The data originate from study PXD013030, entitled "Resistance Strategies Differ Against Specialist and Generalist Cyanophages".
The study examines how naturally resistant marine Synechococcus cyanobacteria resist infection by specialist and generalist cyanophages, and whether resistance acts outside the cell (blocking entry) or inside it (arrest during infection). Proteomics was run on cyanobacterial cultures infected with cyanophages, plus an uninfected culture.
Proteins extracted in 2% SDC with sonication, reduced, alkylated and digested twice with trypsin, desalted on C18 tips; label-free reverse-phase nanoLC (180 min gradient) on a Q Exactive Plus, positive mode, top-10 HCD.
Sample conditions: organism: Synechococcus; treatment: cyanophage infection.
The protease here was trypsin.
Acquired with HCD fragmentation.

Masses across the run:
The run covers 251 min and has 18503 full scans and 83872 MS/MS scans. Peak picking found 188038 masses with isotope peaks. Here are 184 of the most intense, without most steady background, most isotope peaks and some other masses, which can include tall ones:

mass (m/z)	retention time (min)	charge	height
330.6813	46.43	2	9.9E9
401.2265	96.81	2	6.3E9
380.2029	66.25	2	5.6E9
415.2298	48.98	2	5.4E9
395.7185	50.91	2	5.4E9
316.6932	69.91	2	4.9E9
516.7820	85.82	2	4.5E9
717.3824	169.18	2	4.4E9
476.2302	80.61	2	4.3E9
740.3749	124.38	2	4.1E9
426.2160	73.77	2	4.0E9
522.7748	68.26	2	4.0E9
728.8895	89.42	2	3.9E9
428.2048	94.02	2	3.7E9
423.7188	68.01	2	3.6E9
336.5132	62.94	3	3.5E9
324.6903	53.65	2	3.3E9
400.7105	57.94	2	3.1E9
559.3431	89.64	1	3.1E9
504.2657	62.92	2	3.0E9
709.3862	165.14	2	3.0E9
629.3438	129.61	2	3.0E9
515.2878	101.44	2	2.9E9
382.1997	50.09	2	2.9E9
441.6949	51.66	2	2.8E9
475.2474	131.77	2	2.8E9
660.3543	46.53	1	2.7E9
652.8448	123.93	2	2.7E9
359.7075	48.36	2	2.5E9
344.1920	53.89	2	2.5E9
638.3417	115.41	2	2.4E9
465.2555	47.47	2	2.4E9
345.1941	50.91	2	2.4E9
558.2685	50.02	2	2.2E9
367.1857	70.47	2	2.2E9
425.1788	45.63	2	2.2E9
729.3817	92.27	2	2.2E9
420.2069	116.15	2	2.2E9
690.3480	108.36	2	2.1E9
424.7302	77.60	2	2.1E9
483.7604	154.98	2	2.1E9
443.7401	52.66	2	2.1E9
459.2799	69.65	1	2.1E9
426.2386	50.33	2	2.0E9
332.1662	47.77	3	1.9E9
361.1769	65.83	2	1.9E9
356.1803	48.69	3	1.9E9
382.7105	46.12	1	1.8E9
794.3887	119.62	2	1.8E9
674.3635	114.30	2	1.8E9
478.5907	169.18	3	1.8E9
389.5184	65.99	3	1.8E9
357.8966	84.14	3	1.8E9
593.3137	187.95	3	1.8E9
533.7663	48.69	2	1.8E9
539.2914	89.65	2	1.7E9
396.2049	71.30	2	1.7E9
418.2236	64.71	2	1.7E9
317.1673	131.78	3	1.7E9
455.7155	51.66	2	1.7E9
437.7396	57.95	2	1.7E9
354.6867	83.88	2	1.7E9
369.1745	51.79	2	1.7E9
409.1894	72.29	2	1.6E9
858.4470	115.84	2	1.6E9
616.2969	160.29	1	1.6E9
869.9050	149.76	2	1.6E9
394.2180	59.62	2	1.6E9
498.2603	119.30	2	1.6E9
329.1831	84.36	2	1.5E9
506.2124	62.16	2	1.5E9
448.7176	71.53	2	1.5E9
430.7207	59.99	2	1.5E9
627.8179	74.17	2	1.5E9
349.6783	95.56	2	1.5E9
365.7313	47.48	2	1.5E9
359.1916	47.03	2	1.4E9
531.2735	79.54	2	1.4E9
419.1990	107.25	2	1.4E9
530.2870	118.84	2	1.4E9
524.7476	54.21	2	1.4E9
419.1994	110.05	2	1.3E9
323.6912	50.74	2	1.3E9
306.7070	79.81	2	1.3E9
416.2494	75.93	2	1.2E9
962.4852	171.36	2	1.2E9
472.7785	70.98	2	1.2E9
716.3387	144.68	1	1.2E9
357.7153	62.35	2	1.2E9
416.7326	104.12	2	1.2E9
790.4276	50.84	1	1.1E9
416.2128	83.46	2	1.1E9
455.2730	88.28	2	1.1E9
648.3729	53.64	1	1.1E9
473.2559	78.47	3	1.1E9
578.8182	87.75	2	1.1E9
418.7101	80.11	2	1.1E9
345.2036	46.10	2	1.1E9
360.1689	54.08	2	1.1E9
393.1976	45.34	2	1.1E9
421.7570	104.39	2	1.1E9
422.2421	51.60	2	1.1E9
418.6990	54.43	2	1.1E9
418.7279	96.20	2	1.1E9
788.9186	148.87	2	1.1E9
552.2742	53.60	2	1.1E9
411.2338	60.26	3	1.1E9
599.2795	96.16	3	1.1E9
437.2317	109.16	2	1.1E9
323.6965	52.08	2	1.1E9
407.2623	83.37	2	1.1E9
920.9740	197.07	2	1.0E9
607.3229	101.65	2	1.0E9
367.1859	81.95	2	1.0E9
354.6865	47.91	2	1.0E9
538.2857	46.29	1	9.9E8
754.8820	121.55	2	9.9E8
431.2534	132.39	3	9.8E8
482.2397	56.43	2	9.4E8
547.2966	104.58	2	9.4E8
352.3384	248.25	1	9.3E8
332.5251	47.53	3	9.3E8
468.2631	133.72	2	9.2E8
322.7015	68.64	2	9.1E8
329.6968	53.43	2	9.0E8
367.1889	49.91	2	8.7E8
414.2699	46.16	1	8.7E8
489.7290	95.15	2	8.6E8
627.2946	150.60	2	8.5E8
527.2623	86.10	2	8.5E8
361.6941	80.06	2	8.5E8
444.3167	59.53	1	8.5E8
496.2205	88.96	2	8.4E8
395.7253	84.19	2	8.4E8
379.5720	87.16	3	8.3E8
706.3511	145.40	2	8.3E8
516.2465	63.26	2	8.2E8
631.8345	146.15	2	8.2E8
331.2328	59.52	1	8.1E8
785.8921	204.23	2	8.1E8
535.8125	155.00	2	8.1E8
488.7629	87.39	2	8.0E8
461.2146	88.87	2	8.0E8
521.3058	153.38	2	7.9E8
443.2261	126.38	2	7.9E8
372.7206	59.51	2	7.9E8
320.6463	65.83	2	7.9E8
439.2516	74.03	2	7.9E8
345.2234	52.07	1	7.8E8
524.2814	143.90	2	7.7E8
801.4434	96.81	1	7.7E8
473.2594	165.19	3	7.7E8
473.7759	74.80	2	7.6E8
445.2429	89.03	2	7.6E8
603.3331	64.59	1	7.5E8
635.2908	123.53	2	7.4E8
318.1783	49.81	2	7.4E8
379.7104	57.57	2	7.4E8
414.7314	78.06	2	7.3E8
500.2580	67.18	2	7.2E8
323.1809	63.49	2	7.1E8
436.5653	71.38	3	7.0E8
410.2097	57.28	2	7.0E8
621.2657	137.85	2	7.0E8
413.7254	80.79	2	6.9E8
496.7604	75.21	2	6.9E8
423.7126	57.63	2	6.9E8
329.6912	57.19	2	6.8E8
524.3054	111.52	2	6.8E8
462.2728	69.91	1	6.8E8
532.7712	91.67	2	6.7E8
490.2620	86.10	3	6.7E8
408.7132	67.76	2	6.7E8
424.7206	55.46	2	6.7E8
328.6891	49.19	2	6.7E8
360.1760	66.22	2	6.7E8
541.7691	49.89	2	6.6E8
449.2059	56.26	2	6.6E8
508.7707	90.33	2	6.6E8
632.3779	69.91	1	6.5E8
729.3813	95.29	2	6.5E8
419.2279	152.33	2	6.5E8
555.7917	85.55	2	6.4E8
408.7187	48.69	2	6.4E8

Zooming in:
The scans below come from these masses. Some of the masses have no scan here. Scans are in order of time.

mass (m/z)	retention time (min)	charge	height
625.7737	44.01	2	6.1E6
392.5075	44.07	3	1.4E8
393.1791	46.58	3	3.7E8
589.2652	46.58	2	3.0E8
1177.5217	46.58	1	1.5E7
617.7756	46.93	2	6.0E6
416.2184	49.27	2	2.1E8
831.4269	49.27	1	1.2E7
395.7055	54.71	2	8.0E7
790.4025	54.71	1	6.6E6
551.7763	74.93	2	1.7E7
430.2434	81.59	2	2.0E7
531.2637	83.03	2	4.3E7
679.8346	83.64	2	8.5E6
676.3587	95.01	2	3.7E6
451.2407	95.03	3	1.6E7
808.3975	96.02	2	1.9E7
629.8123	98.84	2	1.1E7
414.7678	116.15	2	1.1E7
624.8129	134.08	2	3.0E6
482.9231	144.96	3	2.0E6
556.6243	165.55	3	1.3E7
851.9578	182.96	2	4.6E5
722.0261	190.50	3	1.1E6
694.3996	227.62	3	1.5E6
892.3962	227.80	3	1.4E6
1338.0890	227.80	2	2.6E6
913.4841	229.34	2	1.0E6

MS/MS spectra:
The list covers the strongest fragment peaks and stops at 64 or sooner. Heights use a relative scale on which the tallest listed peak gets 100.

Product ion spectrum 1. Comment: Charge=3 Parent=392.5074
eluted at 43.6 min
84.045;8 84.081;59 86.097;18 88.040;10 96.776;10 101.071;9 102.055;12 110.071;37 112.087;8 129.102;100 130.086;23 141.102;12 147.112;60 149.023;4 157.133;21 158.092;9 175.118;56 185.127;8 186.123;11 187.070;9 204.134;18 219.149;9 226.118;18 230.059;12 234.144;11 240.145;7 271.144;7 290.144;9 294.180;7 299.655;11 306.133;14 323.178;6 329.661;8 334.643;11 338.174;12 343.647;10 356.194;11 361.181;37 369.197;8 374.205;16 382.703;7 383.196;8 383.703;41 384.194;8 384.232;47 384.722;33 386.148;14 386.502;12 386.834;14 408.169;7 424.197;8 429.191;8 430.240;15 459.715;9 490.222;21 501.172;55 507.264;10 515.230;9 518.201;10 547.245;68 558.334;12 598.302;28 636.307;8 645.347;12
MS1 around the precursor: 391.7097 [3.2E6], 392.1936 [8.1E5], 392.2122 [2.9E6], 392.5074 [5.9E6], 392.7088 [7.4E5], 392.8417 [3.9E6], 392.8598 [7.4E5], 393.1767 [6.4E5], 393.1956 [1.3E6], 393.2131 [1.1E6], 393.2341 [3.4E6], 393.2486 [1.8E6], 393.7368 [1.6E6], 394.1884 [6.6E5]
Leading candidate: none found

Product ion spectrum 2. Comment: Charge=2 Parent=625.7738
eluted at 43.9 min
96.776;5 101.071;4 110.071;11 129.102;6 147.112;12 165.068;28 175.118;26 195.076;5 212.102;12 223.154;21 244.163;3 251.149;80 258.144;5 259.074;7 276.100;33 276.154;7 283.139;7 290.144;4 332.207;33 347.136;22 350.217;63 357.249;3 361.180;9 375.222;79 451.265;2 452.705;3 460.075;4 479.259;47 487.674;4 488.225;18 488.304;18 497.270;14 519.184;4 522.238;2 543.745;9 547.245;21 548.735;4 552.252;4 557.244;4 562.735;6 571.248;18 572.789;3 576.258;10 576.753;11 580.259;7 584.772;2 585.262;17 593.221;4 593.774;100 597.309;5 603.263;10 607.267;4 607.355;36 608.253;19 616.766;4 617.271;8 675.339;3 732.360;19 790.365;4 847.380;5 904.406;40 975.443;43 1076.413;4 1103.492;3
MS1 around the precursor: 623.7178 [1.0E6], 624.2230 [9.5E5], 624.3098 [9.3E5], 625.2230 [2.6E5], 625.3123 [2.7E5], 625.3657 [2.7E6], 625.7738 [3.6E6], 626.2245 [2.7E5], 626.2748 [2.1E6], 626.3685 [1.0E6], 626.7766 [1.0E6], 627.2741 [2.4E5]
Leading candidate: M(+15.99)QAGDK(+57.02)GEADR
Conf.: fair, 70%
Alternative assignments: none
What each peak is: 101.071 -> immonium Q, 175.118 -> y1, 212.102 -> b2-CH4SO, 259.074 -> b2-NH3, 276.100 -> b2, 283.139 -> b3-CH4SO, 290.144 -> y2, 347.136 -> b3, 361.180 -> y3, 452.705 -> y8 2+, 488.225 -> y9 2+, 519.184 -> b5, 543.745 -> y10-NH3 2+, 547.245 -> y5, 552.252 -> y10 2+, 593.774 -> prec-CH4SO 2+, 616.766 -> prec-H2O 2+, 732.360 -> y6, 847.380 -> y7, 904.406 -> y8, 975.443 -> y9, 1076.413 -> b10, 1103.492 -> y10

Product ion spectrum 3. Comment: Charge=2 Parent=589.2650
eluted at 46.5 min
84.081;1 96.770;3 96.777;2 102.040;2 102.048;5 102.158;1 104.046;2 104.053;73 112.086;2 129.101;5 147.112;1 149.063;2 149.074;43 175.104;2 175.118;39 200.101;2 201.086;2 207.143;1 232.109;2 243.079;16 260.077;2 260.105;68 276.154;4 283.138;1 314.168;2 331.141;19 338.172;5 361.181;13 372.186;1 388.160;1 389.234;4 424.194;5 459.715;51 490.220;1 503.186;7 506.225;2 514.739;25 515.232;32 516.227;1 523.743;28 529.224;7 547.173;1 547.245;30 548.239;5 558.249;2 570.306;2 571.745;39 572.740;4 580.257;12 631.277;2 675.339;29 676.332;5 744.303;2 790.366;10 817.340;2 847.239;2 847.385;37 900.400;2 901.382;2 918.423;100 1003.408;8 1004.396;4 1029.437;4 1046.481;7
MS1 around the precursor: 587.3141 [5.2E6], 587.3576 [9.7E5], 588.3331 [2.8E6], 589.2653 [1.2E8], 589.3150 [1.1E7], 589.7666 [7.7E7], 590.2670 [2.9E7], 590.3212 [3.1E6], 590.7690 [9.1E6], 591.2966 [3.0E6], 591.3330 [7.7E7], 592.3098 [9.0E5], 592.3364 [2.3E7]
Leading candidate: MQAGDKGEADR
Conf.: firm, 99%
Alternative assignments: none
What each peak is: 84.081 -> immonium K-NH3, 104.053 -> immonium M, 112.086 -> immonium R-NH3, 175.118 -> y1, 200.101 -> QA internal, 201.086 -> EA internal, 232.109 -> a2, 243.079 -> b2-NH3, 260.105 -> b2, 331.141 -> b3, 338.172 -> y6 2+, 361.181 -> y3, 372.186 -> AGDK internal, 388.160 -> b4, 424.194 -> y8 2+, 459.715 -> y9 2+, 490.220 -> y4, 503.186 -> b5, 514.739 -> y10-H2O 2+, 515.232 -> y10-NH3 2+, 523.743 -> y10 2+, 547.245 -> y5, 580.257 -> prec-H2O 2+, 631.277 -> b6, 675.339 -> y6, 790.366 -> y7, 817.340 -> b8, 847.385 -> y8, 918.423 -> y9, 1003.408 -> b10, 1046.481 -> y10

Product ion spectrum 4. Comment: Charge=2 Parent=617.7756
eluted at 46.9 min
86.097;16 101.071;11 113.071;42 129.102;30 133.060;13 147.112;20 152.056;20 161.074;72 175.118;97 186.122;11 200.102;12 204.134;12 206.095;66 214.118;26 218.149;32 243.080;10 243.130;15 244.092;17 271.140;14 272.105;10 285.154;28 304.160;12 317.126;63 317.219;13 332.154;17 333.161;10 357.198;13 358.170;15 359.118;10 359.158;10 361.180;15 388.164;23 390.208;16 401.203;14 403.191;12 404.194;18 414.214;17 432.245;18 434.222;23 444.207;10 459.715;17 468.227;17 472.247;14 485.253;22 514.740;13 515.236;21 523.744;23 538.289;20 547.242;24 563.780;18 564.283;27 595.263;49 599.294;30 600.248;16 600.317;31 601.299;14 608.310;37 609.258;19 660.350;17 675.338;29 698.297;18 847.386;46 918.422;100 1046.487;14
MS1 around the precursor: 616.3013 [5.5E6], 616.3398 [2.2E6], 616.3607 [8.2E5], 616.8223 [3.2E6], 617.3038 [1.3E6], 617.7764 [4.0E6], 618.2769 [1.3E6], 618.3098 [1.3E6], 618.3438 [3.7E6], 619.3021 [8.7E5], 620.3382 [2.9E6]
Compared with scan 3, this peptide measures about 57.02 Da heavier. The peaks in common include that scan's y3, y5, y6, y8, y9, y9 2+, y10 and y10 2+. Shifted by that mass: scan 3's b2 to 317.126, b3 to 388.164.
Leading candidate: (+57.02)-MQAGDKGEADR
Conf.: fair, 75%
Alternative assignments: M(+57.02)QAGDKGEADR (speculative, 15%)
Positional isomers that this scan does not fully resolve.
What each peak is, assuming the first: 101.071 -> immonium Q, 161.074 -> a1, 175.118 -> y1, 244.092 -> AGD internal, 317.126 -> b2, 358.170 -> GDKG internal, 361.180 -> y3, 388.164 -> b3, 459.715 -> y9 2+, 514.740 -> y10-H2O 2+, 515.236 -> y10-NH3 2+, 523.744 -> y10 2+, 547.242 -> y5, 609.258 -> prec-NH3 2+, 675.338 -> y6, 847.386 -> y8, 918.422 -> y9, 1046.487 -> y10

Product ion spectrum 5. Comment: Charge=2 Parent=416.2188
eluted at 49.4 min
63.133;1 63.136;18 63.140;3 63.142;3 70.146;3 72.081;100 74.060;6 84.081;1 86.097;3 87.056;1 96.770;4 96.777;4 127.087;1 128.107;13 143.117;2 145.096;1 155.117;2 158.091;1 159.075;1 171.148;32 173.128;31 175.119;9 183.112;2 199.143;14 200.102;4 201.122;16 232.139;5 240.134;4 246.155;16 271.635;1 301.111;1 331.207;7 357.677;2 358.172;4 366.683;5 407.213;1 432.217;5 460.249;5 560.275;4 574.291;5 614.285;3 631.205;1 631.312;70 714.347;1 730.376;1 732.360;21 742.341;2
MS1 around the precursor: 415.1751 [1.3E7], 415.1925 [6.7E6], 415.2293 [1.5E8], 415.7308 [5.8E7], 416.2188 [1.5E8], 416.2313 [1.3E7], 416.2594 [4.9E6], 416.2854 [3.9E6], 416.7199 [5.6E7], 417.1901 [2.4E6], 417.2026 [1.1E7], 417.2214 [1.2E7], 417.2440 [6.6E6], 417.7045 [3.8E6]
Leading candidate: VTGNEVGR
Conf.: firm, 99%
Alternative assignments: none
What each peak is: 72.081 -> immonium V, 74.060 -> immonium T, 87.056 -> immonium N, 158.091 -> y1-NH3, 159.075 -> TG internal, 173.128 -> a2, 175.119 -> y1, 183.112 -> b2-H2O, 201.122 -> b2, 232.139 -> y2, 240.134 -> b3-H2O, 301.111 -> GNE internal, 331.207 -> y3, 357.677 -> y7-H2O 2+, 358.172 -> y7-NH3 2+, 366.683 -> y7 2+, 407.213 -> prec-H2O 2+, 460.249 -> y4, 574.291 -> y5, 614.285 -> y6-NH3, 631.312 -> y6, 714.347 -> y7-H2O, 732.360 -> y7

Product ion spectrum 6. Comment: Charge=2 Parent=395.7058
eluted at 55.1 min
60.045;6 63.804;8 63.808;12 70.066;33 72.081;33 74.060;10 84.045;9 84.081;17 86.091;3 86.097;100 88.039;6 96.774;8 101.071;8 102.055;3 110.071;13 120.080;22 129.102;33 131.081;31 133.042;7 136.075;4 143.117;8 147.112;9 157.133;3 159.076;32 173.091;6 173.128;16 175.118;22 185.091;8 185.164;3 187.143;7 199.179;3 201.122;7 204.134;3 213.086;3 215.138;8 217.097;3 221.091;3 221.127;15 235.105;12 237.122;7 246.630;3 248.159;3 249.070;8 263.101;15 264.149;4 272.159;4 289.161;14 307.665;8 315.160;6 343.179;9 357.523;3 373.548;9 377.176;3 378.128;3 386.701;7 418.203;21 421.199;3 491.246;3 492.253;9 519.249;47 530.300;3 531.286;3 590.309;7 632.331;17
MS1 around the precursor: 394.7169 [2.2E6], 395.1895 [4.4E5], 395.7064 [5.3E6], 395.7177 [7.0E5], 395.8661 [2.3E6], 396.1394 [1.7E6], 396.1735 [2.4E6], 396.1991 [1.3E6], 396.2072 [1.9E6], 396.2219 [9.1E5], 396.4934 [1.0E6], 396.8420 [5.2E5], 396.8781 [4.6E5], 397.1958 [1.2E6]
Leading candidate: SALTEGGR
Conf.: firm, 98%
Alternative assignments: none
What each peak is: 60.045 -> a1, 74.060 -> immonium T, 84.045 -> immonium E-H2O, 86.097 -> immonium L/I, 102.055 -> immonium E, 131.081 -> a2, 159.076 -> b2, 175.118 -> y1, 187.143 -> LT-CO internal, 215.138 -> LT internal, 272.159 -> b3, 289.161 -> y3, 307.665 -> y6-H2O 2+, 386.701 -> prec-H2O 2+, 418.203 -> y4, 519.249 -> y5, 632.331 -> y6

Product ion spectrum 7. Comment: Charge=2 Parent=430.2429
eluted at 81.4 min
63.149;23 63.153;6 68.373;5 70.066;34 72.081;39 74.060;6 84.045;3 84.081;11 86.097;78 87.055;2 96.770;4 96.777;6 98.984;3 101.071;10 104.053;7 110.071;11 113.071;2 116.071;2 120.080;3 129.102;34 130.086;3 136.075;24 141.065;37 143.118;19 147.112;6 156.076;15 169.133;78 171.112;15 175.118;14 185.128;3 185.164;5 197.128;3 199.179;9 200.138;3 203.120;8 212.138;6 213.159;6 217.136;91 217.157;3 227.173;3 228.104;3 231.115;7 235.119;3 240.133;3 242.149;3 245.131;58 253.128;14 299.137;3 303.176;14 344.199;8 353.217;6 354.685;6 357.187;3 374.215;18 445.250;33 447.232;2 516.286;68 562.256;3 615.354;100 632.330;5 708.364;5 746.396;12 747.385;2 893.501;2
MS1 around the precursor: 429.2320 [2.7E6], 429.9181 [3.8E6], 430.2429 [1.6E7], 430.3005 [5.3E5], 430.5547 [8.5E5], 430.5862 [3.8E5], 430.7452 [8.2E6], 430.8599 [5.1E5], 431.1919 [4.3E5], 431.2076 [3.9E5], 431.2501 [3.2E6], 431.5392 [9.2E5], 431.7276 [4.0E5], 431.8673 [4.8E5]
Leading candidate: LMVAAAGAR
Conf.: firm, 99%
Alternative assignments: none
What each peak is: 72.081 -> immonium V, 86.097 -> immonium L/I, 104.053 -> immonium M, 143.118 -> VA-CO internal, 171.112 -> VA internal, 175.118 -> y1, 203.120 -> MV-CO internal, 217.136 -> a2, 231.115 -> MV internal, 242.149 -> VAA internal, 245.131 -> b2, 303.176 -> y3, 344.199 -> b3, 357.187 -> y4-NH3, 374.215 -> y4, 445.250 -> y5, 516.286 -> y6, 615.354 -> y7, 746.396 -> y8

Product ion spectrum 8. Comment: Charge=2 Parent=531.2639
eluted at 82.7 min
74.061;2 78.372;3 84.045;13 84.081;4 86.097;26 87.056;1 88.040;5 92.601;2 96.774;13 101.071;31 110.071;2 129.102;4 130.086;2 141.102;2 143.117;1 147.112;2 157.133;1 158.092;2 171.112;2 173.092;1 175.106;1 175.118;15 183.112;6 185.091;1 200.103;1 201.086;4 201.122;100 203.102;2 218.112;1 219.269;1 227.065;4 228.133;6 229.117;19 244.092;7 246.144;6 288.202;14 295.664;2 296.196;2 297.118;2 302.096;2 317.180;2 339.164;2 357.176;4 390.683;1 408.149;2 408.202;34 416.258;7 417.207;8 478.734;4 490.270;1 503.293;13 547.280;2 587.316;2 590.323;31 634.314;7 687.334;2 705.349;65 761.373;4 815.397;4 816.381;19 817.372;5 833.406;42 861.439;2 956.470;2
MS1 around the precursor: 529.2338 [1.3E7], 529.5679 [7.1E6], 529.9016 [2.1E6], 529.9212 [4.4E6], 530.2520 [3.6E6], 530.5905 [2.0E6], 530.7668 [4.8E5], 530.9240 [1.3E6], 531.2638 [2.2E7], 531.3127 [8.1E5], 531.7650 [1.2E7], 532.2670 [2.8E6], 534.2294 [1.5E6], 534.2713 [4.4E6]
Leading candidate: DLQDSSQLR
Conf.: firm, 99%
Alternative assignments: none
What each peak is: 84.045 -> immonium Q-NH3, 86.097 -> immonium L/I, 88.040 -> a1, 101.071 -> immonium Q, 158.092 -> y1-NH3, 175.118 -> y1, 201.122 -> a2, 229.117 -> b2, 244.092 -> QD internal, 288.202 -> y2, 295.664 -> y5 2+, 339.164 -> b3-H2O, 357.176 -> b3, 408.202 -> y7-H2O 2+, 416.258 -> y3, 417.207 -> y7 2+, 503.293 -> y4, 590.323 -> y5, 687.334 -> y6-H2O, 705.349 -> y6, 815.397 -> y7-H2O, 816.381 -> y7-NH3, 833.406 -> y7

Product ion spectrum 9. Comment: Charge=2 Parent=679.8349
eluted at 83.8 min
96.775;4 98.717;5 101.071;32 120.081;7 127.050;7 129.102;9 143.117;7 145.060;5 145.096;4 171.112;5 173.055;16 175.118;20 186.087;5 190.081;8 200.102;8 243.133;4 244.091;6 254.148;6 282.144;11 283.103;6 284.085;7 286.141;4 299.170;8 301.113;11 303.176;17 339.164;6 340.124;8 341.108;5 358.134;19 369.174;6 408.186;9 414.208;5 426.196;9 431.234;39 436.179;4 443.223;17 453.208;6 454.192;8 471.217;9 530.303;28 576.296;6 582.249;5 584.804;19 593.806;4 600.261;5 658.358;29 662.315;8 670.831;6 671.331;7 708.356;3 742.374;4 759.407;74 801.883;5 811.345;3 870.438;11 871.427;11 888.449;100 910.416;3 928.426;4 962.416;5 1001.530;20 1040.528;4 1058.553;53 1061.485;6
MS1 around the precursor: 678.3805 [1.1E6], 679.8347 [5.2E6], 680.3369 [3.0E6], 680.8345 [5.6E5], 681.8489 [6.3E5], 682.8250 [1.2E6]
Leading candidate: GDQGLETQVQQR
Conf.: firm, 99%
Alternative assignments: none
What each peak is: 101.071 -> immonium Q, 143.117 -> GL-CO internal, 145.060 -> a2, 171.112 -> GL internal, 173.055 -> b2, 175.118 -> y1, 186.087 -> QG internal, 243.133 -> LE internal, 244.091 -> DQ internal, 283.103 -> b3-H2O, 284.085 -> b3-NH3, 299.170 -> QGL internal, 301.113 -> b3, 303.176 -> y2, 340.124 -> b4-H2O, 341.108 -> b4-NH3, 358.134 -> b4, 414.208 -> y3-NH3, 431.234 -> y3, 443.223 -> a5, 453.208 -> b5-H2O, 454.192 -> b5-NH3, 471.217 -> b5, 530.303 -> y4, 582.249 -> b6-H2O, 584.804 -> y10-H2O 2+, 593.806 -> y10 2+, 600.261 -> b6, 658.358 -> y5, 670.831 -> prec-H2O 2+, 671.331 -> prec-H2O 2+ 13C, 742.374 -> y6-NH3, 759.407 -> y6, 870.438 -> y7-H2O, 871.427 -> y7-NH3, 888.449 -> y7, 910.416 -> b9-H2O, 928.426 -> b9, 1001.530 -> y8, 1058.553 -> y9

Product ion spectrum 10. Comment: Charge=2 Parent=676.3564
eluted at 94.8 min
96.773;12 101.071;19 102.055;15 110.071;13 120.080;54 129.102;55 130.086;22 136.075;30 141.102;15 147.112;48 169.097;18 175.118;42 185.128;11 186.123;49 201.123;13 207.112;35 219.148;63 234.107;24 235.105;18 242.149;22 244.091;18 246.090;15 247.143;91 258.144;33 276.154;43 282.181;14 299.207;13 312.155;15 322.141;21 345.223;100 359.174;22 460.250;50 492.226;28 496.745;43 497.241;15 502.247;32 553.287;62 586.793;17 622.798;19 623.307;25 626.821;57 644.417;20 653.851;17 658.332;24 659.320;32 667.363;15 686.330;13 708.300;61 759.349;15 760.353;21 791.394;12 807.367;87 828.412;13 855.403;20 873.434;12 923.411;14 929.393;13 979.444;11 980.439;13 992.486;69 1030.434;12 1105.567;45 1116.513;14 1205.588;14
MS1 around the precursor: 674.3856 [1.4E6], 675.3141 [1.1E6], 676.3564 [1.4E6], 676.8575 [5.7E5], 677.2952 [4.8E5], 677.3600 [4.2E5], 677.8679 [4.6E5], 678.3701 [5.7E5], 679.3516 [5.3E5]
Leading candidate: VFIK(+57.02)VSESEEK
Conf.: good, 90%
Alternative assignments: none
What each peak is: 102.055 -> immonium E, 120.080 -> immonium F, 129.102 -> y1-H2O, 130.086 -> y1-NH3, 147.112 -> y1, 219.148 -> a2, 247.143 -> b2, 258.144 -> y2-H2O, 276.154 -> y2, 299.207 -> IK(+57.02) internal, 492.226 -> y4, 496.745 -> y8 2+, 553.287 -> y9 2+, 626.821 -> y10 2+, 644.417 -> b5, 708.300 -> y6, 807.367 -> y7, 992.486 -> y8, 1105.567 -> y9, 1205.588 -> b10

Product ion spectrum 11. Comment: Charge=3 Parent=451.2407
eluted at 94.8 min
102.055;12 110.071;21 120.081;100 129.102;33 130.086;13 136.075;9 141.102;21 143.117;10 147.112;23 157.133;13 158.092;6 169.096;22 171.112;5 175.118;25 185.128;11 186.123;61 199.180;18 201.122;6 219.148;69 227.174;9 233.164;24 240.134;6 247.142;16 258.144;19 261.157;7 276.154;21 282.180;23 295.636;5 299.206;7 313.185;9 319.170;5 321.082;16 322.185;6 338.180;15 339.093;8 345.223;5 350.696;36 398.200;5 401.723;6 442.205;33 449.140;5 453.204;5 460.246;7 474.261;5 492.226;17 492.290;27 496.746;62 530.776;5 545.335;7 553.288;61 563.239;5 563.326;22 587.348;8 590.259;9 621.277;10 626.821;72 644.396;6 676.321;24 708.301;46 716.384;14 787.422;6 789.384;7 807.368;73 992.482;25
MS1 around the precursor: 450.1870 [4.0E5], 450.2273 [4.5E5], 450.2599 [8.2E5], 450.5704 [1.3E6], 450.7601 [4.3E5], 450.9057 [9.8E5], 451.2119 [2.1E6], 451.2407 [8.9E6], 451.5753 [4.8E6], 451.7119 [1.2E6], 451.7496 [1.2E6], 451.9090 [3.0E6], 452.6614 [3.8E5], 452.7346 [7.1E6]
The same neutral mass as scan 10, at another charge and at about the same time. The peaks in common include that scan's y2, y4, y6, y7, y8, y8 2+, y9 2+ and y10 2+.
Leading candidate: VFIK(+57.02)VSESEEK
Conf.: good, 90%
Alternative assignments: none
What each peak is: 102.055 -> immonium E, 120.081 -> immonium F, 129.102 -> y1-H2O, 130.086 -> y1-NH3, 147.112 -> y1, 219.148 -> a2, 233.164 -> FI-CO internal, 247.142 -> b2, 258.144 -> y2-H2O, 261.157 -> FI internal, 276.154 -> y2, 299.206 -> IK(+57.02) internal, 474.261 -> b8 2+, 492.226 -> y4, 496.746 -> y8 2+, 553.288 -> y9 2+, 626.821 -> y10 2+, 708.301 -> y6, 807.368 -> y7, 992.482 -> y8

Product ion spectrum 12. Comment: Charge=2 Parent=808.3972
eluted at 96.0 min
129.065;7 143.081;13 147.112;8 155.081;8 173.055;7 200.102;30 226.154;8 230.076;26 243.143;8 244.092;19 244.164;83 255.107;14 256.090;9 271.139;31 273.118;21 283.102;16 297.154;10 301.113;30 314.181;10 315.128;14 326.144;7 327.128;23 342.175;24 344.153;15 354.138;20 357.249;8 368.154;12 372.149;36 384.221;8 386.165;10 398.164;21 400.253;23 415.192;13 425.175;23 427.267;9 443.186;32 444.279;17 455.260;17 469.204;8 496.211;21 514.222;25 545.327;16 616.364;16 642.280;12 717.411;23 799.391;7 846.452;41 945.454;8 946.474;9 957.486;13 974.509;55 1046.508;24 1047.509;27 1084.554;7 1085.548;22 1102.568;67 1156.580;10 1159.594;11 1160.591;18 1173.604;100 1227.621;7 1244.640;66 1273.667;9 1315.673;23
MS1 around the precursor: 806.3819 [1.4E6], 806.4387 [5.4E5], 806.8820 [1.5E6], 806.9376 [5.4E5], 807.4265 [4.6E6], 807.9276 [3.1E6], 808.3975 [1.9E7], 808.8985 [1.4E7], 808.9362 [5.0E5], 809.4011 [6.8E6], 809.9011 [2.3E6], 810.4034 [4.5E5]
Leading candidate: GDGAAAAQQETATSLPK
Conf.: firm, 99%
Alternative assignments: none
What each peak is: 129.065 -> GA internal, 143.081 -> AA internal, 147.112 -> y1, 173.055 -> b2, 200.102 -> AQ internal, 226.154 -> y2-H2O, 230.076 -> b3, 244.092 -> DGA internal, 244.164 -> y2, 271.139 -> AAQ internal, 273.118 -> a4, 283.102 -> b4-H2O, 301.113 -> b4, 315.128 -> DGAA internal, 342.175 -> AAAQ internal, 344.153 -> a5, 354.138 -> b5-H2O, 357.249 -> y3, 368.154 -> QQE-H2O internal, 372.149 -> b5, 386.165 -> QQE internal, 415.192 -> a6, 425.175 -> b6-H2O, 443.186 -> b6, 444.279 -> y4, 496.211 -> b7-H2O, 514.222 -> b7, 545.327 -> y5, 616.364 -> y6, 642.280 -> b8, 717.411 -> y7, 799.391 -> prec-H2O 2+, 846.452 -> y8, 957.486 -> y9-NH3, 974.509 -> y9, 1084.554 -> y10-H2O, 1085.548 -> y10-NH3, 1102.568 -> y10, 1156.580 -> y11-NH3, 1173.604 -> y11, 1227.621 -> y12-NH3, 1244.640 -> y12, 1315.673 -> y13

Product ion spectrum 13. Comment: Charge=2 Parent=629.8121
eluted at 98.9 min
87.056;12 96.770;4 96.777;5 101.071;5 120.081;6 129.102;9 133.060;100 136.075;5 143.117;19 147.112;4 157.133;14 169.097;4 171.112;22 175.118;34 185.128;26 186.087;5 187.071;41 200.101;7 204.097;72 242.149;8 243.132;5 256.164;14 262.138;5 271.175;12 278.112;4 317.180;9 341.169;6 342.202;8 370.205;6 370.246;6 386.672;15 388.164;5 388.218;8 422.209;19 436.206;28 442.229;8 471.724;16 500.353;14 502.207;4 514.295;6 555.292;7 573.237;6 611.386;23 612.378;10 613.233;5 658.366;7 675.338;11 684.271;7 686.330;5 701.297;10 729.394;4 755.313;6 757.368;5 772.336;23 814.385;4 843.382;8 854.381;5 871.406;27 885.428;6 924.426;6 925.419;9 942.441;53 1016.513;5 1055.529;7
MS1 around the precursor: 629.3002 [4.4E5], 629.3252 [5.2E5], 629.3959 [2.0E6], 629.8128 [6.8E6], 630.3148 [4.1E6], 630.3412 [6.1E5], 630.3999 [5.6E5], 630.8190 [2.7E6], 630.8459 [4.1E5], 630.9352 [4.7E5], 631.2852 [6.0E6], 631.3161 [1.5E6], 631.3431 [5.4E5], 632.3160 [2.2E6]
Leading candidate: AVAQGQC(+57.02)GVALAN
Conf.: firm, 99%
Alternative assignments: none
What each peak is: 87.056 -> immonium N, 101.071 -> immonium Q, 133.060 -> y1, 143.117 -> a2, 157.133 -> AL-CO internal, 171.112 -> b2, 185.128 -> AL internal, 186.087 -> y2-H2O, 187.071 -> y2-NH3, 200.101 -> AQ internal, 204.097 -> y2, 242.149 -> b3, 256.164 -> ALA internal, 317.180 -> y3, 370.205 -> b4, 388.164 -> C(+57.02)GVA internal, 388.218 -> y4, 755.313 -> b8-NH3, 772.336 -> b8, 854.381 -> b9-NH3, 871.406 -> b9, 924.426 -> b10-H2O, 925.419 -> b10-NH3, 942.441 -> b10, 1055.529 -> b11

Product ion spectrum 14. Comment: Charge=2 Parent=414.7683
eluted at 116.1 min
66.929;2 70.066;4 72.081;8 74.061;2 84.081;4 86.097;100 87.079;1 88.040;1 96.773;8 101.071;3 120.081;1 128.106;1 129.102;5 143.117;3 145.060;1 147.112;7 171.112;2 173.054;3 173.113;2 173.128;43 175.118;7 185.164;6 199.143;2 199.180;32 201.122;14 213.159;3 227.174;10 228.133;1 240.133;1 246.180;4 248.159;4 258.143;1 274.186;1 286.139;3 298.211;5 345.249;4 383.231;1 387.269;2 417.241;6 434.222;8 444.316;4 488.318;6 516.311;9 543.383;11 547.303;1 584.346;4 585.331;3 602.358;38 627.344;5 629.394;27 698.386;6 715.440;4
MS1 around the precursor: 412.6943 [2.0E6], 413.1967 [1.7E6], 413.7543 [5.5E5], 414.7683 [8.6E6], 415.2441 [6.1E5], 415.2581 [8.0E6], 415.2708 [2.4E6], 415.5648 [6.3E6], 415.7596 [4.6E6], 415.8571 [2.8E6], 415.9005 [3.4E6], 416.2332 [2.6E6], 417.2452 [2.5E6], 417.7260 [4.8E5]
Leading candidate: LLNTLVR
Conf.: firm, 99%
Alternative assignments: none
What each peak is: 72.081 -> immonium V, 74.061 -> immonium T, 86.097 -> immonium L/I, 175.118 -> y1, 185.164 -> LV-CO internal, 199.180 -> a2, 213.159 -> LV internal, 227.174 -> b2, 228.133 -> LN internal, 274.186 -> y2, 387.269 -> y3, 488.318 -> y4, 584.346 -> y5-H2O, 585.331 -> y5-NH3, 602.358 -> y5, 715.440 -> y6

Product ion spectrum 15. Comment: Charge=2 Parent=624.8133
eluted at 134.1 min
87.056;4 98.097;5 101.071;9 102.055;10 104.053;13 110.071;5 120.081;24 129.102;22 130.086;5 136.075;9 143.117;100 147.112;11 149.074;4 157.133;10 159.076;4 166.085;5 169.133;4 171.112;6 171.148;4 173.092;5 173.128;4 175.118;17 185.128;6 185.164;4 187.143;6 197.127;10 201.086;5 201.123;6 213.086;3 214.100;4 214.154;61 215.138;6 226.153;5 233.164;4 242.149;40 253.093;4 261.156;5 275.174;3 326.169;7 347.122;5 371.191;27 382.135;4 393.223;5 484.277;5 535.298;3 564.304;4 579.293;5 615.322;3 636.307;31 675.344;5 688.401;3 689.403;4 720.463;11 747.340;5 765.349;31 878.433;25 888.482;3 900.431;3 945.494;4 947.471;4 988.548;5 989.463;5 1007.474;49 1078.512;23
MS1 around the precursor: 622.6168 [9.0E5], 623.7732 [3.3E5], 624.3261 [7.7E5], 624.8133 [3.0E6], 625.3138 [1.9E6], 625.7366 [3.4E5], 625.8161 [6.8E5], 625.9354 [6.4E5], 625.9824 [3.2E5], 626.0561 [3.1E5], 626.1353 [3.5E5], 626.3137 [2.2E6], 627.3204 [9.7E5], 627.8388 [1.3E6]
Leading candidate: (+57.02)-LAELEGGEAFR
Conf.: fair, 80%
Alternative assignments: none
What each peak is: 102.055 -> immonium E, 120.081 -> immonium F, 143.117 -> a1, 171.112 -> b1, 173.092 -> AE-CO internal, 175.118 -> y1, 201.086 -> AE internal, 214.154 -> a2, 242.149 -> b2, 371.191 -> b3, 393.223 -> y3, 484.277 -> b4, 636.307 -> y6, 747.340 -> y7-H2O, 765.349 -> y7, 878.433 -> y8, 989.463 -> y9-H2O, 1007.474 -> y9, 1078.512 -> y10

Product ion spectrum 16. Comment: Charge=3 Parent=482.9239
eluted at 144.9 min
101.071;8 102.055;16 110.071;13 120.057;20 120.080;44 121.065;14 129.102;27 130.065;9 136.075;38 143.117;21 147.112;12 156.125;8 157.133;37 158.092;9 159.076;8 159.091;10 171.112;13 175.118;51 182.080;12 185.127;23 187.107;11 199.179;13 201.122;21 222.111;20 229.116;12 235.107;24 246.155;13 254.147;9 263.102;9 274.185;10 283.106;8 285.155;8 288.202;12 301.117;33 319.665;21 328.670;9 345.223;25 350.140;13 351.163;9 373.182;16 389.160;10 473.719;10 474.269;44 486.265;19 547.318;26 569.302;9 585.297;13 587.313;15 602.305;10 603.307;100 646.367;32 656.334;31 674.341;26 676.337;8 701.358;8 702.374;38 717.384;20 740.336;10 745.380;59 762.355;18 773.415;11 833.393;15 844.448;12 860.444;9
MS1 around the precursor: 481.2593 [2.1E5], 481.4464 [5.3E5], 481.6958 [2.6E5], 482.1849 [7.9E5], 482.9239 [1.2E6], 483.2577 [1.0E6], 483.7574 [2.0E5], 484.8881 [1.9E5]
Leading candidate: RTDLTSAVEEAVR
Conf.: firm, 99%
Alternative assignments: none
What each peak is: 102.055 -> immonium E, 143.117 -> AV-CO internal, 158.092 -> y1-NH3, 159.076 -> SA internal, 171.112 -> AV internal, 175.118 -> y1, 201.122 -> DL-CO internal, 229.116 -> DL internal, 274.185 -> y2, 285.155 -> b5-H2O 2+, 328.670 -> b6-H2O 2+, 345.223 -> y3, 373.182 -> b3, 474.269 -> y4, 486.265 -> b4, 569.302 -> b5-H2O, 585.297 -> y5-H2O, 587.313 -> b5, 603.307 -> y5, 656.334 -> b6-H2O, 674.341 -> b6, 702.374 -> y6, 717.384 -> a7, 745.380 -> b7, 773.415 -> y7, 844.448 -> b8, 860.444 -> y8

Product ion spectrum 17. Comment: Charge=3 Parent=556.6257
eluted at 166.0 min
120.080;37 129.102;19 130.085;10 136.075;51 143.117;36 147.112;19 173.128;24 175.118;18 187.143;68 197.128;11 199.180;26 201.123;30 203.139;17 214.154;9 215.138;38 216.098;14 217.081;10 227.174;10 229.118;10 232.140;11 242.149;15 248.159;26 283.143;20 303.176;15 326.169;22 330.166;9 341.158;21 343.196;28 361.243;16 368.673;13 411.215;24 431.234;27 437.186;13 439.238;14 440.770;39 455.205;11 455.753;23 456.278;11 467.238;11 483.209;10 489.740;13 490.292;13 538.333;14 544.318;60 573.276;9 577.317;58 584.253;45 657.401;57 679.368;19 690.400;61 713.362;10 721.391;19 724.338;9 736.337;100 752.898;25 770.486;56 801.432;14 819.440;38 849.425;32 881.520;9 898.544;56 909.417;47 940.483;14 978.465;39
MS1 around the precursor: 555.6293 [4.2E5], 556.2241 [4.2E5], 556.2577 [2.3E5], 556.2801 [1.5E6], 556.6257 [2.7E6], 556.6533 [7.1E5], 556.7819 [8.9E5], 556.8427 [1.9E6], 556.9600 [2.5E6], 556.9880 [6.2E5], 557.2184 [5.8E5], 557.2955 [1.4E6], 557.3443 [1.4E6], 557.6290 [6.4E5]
Leading candidate: YFRPGDIELSEITK
Conf.: firm, 99%
Alternative assignments: none
What each peak is: 120.080 -> immonium F, 129.102 -> y1-H2O, 130.085 -> y1-NH3, 136.075 -> immonium Y, 147.112 -> y1, 248.159 -> y2, 283.143 -> a2, 330.166 -> ELS internal, 361.243 -> y3, 368.673 -> b6 2+, 467.238 -> b3, 489.740 -> b8 2+, 577.317 -> y5, 679.368 -> y12 2+, 690.400 -> y6, 736.337 -> b6, 752.898 -> y13 2+, 801.432 -> y7-H2O, 819.440 -> y7, 849.425 -> b7, 978.465 -> b8

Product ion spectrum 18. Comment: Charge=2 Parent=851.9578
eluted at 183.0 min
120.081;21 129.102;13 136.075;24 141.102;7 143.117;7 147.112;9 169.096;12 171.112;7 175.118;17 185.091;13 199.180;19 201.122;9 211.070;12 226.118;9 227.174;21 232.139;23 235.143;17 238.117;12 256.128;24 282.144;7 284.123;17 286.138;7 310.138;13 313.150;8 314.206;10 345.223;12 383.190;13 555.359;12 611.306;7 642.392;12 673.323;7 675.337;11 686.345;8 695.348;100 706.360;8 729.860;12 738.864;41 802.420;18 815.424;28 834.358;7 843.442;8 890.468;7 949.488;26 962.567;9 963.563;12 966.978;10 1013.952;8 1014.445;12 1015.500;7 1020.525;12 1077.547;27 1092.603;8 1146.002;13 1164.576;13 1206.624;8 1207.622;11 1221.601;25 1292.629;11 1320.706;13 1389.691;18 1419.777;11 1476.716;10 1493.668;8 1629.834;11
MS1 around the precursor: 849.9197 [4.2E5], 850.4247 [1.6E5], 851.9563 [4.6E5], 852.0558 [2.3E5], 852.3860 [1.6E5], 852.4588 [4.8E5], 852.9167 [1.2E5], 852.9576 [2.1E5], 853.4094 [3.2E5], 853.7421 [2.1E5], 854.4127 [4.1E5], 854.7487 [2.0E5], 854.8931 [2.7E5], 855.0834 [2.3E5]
Leading candidate: LLSPAGSGAFC(+57.02)SPLLGR
Conf.: good, 90%
Alternative assignments: none
What each peak is: 120.081 -> immonium F, 141.102 -> PA-CO internal, 143.117 -> LG-CO internal, 169.096 -> PA internal, 171.112 -> LG internal, 175.118 -> y1, 185.091 -> SP internal, 199.180 -> a2, 201.122 -> LS internal, 226.118 -> PAG internal, 227.174 -> b2, 232.139 -> y2, 238.117 -> SPA-H2O internal, 256.128 -> SPA internal, 313.150 -> SPAG internal, 314.206 -> b3, 345.223 -> y3, 555.359 -> y5, 611.306 -> y12 2+, 642.392 -> y6, 686.345 -> y14-H2O 2+, 695.348 -> y14 2+, 729.860 -> y15-H2O 2+, 738.864 -> y15 2+, 802.420 -> y7, 843.442 -> prec-NH3 2+, 949.488 -> y8, 1020.525 -> y9, 1077.547 -> y10, 1164.576 -> y11, 1221.601 -> y12, 1292.629 -> y13, 1389.691 -> y14, 1476.716 -> y15

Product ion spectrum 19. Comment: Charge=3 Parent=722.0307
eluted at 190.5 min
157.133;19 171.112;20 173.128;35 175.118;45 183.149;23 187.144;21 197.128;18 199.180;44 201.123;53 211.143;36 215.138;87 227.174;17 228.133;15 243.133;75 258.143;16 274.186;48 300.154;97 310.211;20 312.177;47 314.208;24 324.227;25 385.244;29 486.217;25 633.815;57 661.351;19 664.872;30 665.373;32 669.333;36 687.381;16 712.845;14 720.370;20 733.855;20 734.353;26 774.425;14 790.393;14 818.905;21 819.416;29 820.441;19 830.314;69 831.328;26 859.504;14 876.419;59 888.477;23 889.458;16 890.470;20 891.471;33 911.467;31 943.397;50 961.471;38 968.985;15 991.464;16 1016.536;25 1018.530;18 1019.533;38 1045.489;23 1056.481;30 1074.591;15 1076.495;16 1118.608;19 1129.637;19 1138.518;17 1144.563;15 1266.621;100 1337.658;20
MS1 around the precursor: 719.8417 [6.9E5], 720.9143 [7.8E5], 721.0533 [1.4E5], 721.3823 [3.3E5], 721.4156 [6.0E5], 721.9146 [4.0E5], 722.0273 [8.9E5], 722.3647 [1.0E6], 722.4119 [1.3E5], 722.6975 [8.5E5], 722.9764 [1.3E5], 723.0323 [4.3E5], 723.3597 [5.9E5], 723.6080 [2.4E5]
Leading candidate: LEGLN(+0.98)GLEAPLLIC(+57.02)NEDHR
Conf.: firm, 99%
Alternative assignments: none
What each peak is: 171.112 -> GL internal, 175.118 -> y1, 183.149 -> PL-CO internal, 199.180 -> LL-CO internal, 211.143 -> PL internal, 215.138 -> a2, 227.174 -> LL internal, 243.133 -> b2, 300.154 -> b3, 312.177 -> y2, 324.227 -> PLL internal, 633.815 -> y10 2+, 669.333 -> y11 2+, 733.855 -> y12 2+, 734.353 -> y12 2+ 13C, 790.393 -> y13 2+, 818.905 -> y14 2+, 830.314 -> y6, 876.419 -> y15 2+, 943.397 -> y7, 961.471 -> y17 2+, 1056.481 -> y8, 1266.621 -> y10, 1337.658 -> y11

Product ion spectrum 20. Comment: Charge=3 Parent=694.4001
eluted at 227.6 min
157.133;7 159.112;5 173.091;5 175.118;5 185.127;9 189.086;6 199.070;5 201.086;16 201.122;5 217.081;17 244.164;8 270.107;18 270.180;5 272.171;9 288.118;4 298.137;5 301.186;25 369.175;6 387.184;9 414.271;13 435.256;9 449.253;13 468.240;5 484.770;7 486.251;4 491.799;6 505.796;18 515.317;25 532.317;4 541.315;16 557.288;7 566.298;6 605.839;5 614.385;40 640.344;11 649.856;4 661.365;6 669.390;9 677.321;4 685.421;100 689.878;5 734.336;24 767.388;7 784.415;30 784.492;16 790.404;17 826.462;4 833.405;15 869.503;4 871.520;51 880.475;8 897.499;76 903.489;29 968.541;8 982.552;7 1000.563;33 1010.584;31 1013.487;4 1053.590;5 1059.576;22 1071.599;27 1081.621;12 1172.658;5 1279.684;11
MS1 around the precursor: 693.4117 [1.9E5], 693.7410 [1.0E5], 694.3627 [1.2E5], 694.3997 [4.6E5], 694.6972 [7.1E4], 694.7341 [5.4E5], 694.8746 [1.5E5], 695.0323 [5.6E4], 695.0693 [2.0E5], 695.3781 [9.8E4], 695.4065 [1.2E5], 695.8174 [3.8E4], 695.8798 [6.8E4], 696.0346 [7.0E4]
Leading candidate: ALEK(+57.02)GIDILAESVAVTLGPK
Conf.: tentative, 55%
Alternative assignments: ALE(+57.02)KGIDILAESVAVTLGPK (speculative, 15%)
Positional isomers that this scan does not fully resolve.
What each peak is, assuming the first: 157.133 -> a2, 173.091 -> AE-CO internal, 185.127 -> b2, 189.086 -> ES-CO internal, 199.070 -> ES-H2O internal, 201.086 -> AE internal, 201.122 -> VT internal, 217.081 -> ES internal, 244.164 -> y2, 270.107 -> AES-H2O internal, 270.180 -> VAV internal, 288.118 -> AES internal, 301.186 -> y3, 387.184 -> AESV internal, 414.271 -> y4, 449.253 -> b8 2+, 505.796 -> b9 2+, 515.317 -> y5, 541.315 -> b10 2+, 605.839 -> b11 2+, 614.385 -> y6, 640.344 -> b12-H2O 2+, 669.390 -> b6, 685.421 -> y7, 689.878 -> b13-H2O 2+, 767.388 -> b7-NH3, 784.415 -> b7, 784.492 -> y8, 869.503 -> a8, 871.520 -> y9, 880.475 -> b8-NH3, 897.499 -> b8, 982.552 -> y10-H2O, 1000.563 -> y10, 1010.584 -> b9, 1053.590 -> y11-H2O, 1071.599 -> y11, 1081.621 -> b10, 1279.684 -> b12-H2O

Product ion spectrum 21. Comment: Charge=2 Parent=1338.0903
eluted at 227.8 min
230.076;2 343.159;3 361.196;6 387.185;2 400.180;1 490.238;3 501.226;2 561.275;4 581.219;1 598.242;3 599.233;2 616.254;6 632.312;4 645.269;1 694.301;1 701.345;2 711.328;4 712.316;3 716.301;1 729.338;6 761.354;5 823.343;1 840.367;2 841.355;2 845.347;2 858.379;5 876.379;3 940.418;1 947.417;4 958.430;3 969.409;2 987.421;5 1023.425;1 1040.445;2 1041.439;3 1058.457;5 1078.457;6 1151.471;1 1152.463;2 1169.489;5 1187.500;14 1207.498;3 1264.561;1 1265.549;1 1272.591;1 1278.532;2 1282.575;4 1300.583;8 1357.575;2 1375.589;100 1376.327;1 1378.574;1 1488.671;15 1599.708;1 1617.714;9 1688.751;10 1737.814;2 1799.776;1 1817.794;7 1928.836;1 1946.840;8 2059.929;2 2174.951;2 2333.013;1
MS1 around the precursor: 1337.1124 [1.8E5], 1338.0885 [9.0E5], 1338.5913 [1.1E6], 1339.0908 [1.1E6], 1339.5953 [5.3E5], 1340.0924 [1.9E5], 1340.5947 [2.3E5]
Leading candidate: NDLGTDIEEAEIPAEMADEAAEWR
Conf.: firm, 99%
Alternative assignments: none
What each peak is: 230.076 -> b2, 343.159 -> b3, 361.196 -> y2, 387.185 -> DLGT internal, 400.180 -> b4, 490.238 -> y3, 501.226 -> b5, 561.275 -> y4, 598.242 -> b6-H2O, 599.233 -> b6-NH3, 616.254 -> b6, 632.312 -> y5, 701.345 -> a7, 711.328 -> b7-H2O, 712.316 -> b7-NH3, 729.338 -> b7, 761.354 -> y6, 840.367 -> b8-H2O, 841.355 -> b8-NH3, 858.379 -> b8, 876.379 -> y7, 947.417 -> y8, 969.409 -> b9-H2O, 987.421 -> b9, 1040.445 -> b10-H2O, 1041.439 -> b10-NH3, 1058.457 -> b10, 1078.457 -> y9, 1169.489 -> b11-H2O, 1187.500 -> b11, 1207.498 -> y10, 1272.591 -> a12, 1278.532 -> y11, 1282.575 -> b12-H2O, 1300.583 -> b12, 1357.575 -> y12-H2O, 1375.589 -> y12, 1488.671 -> y13, 1599.708 -> y14-H2O, 1617.714 -> y14, 1688.751 -> y15, 1799.776 -> b17, 1817.794 -> y16, 1928.836 -> y17-H2O, 1946.840 -> y17, 2059.929 -> y18, 2174.951 -> y19, 2333.013 -> y21

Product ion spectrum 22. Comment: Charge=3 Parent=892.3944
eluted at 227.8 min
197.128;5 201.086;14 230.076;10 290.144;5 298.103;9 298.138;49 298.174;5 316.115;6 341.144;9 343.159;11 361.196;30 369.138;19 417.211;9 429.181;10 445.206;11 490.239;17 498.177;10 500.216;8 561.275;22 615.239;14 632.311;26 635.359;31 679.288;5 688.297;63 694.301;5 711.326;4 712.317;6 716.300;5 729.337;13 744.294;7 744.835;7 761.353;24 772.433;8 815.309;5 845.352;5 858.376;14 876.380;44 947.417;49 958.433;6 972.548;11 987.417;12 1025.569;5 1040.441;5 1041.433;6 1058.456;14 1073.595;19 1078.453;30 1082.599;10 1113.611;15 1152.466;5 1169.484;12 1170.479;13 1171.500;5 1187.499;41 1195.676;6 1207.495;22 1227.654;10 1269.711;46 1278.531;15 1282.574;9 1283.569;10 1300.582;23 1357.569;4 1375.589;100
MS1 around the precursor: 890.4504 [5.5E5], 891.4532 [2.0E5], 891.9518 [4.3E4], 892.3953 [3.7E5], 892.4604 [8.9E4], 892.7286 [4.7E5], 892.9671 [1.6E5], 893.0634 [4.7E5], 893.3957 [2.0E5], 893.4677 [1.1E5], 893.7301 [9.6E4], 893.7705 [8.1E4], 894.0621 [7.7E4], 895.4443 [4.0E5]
Same neutral mass as scan 21, at another charge and at about the same time. Recurring here: that scan's y5, y6, y7, y8, y9, y10, y11 and y12.
Leading candidate: NDLGTDIEEAEIPAEMADEAAEWR
Conf.: firm, 99%
Alternative assignments: none
What each peak is: 201.086 -> EA internal, 230.076 -> b2, 298.138 -> PAE internal, 343.159 -> b3, 361.196 -> y2, 429.181 -> PAEM internal, 490.239 -> y3, 500.216 -> PAEMA internal, 561.275 -> y4, 615.239 -> PAEMAD internal, 632.311 -> y5, 679.288 -> y12-H2O 2+, 688.297 -> y12 2+, 711.326 -> b7-H2O, 712.317 -> b7-NH3, 729.337 -> b7, 744.835 -> y13 2+, 761.353 -> y6, 858.376 -> b8, 876.380 -> y7, 947.417 -> y8, 987.417 -> b9, 1040.441 -> b10-H2O, 1041.433 -> b10-NH3, 1058.456 -> b10, 1078.453 -> y9, 1169.484 -> b11-H2O, 1170.479 -> b11-NH3, 1187.499 -> b11, 1207.495 -> y10, 1278.531 -> y11, 1282.574 -> b12-H2O, 1283.569 -> b12-H2O 13C, 1300.582 -> b12, 1357.569 -> y12-H2O, 1375.589 -> y12

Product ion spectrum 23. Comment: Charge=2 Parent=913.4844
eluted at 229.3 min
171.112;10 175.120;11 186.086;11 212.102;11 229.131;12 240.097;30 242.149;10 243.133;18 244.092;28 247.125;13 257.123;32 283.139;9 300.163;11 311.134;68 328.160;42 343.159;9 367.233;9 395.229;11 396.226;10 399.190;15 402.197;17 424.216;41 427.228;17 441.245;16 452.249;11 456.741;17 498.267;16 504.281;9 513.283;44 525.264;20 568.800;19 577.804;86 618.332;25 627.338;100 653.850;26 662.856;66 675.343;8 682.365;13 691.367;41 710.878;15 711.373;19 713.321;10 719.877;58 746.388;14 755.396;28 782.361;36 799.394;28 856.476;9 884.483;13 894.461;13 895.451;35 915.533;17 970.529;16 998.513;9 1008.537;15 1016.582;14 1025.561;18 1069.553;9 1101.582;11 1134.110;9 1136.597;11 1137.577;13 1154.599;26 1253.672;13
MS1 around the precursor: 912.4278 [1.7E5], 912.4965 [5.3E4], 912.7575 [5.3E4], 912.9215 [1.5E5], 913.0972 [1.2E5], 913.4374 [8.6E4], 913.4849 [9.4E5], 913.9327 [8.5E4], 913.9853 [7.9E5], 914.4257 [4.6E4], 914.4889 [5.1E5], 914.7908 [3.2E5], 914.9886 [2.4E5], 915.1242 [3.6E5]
Leading candidate: no reliable match

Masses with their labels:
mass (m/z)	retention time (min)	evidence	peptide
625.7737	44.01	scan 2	M(+15.99)QAGDK(+57.02)GEADR (uncertain)
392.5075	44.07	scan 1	unlabelled
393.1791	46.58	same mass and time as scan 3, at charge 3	MQAGDKGEADR
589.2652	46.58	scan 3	MQAGDKGEADR
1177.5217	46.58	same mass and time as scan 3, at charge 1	MQAGDKGEADR
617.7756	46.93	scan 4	(+57.02)-MQAGDKGEADR (site uncertain)
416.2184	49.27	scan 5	VTGNEVGR
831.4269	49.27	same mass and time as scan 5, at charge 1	VTGNEVGR
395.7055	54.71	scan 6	SALTEGGR
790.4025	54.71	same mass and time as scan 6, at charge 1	SALTEGGR
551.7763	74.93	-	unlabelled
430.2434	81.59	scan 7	LMVAAAGAR
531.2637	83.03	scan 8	DLQDSSQLR
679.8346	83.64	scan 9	GDQGLETQVQQR
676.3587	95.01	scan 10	VFIK(+57.02)VSESEEK
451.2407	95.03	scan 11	VFIK(+57.02)VSESEEK
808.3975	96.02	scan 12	GDGAAAAQQETATSLPK
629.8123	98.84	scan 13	AVAQGQC(+57.02)GVALAN
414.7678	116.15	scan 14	LLNTLVR
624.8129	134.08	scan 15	(+57.02)-LAELEGGEAFR (uncertain)
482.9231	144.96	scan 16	RTDLTSAVEEAVR
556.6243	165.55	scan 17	YFRPGDIELSEITK
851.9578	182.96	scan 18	LLSPAGSGAFC(+57.02)SPLLGR
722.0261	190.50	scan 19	LEGLN(+0.98)GLEAPLLIC(+57.02)NEDHR
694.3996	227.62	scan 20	ALEK(+57.02)GIDILAESVAVTLGPK (uncertain)
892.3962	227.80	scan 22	NDLGTDIEEAEIPAEMADEAAEWR
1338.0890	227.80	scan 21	NDLGTDIEEAEIPAEMADEAAEWR
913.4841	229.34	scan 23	unlabelled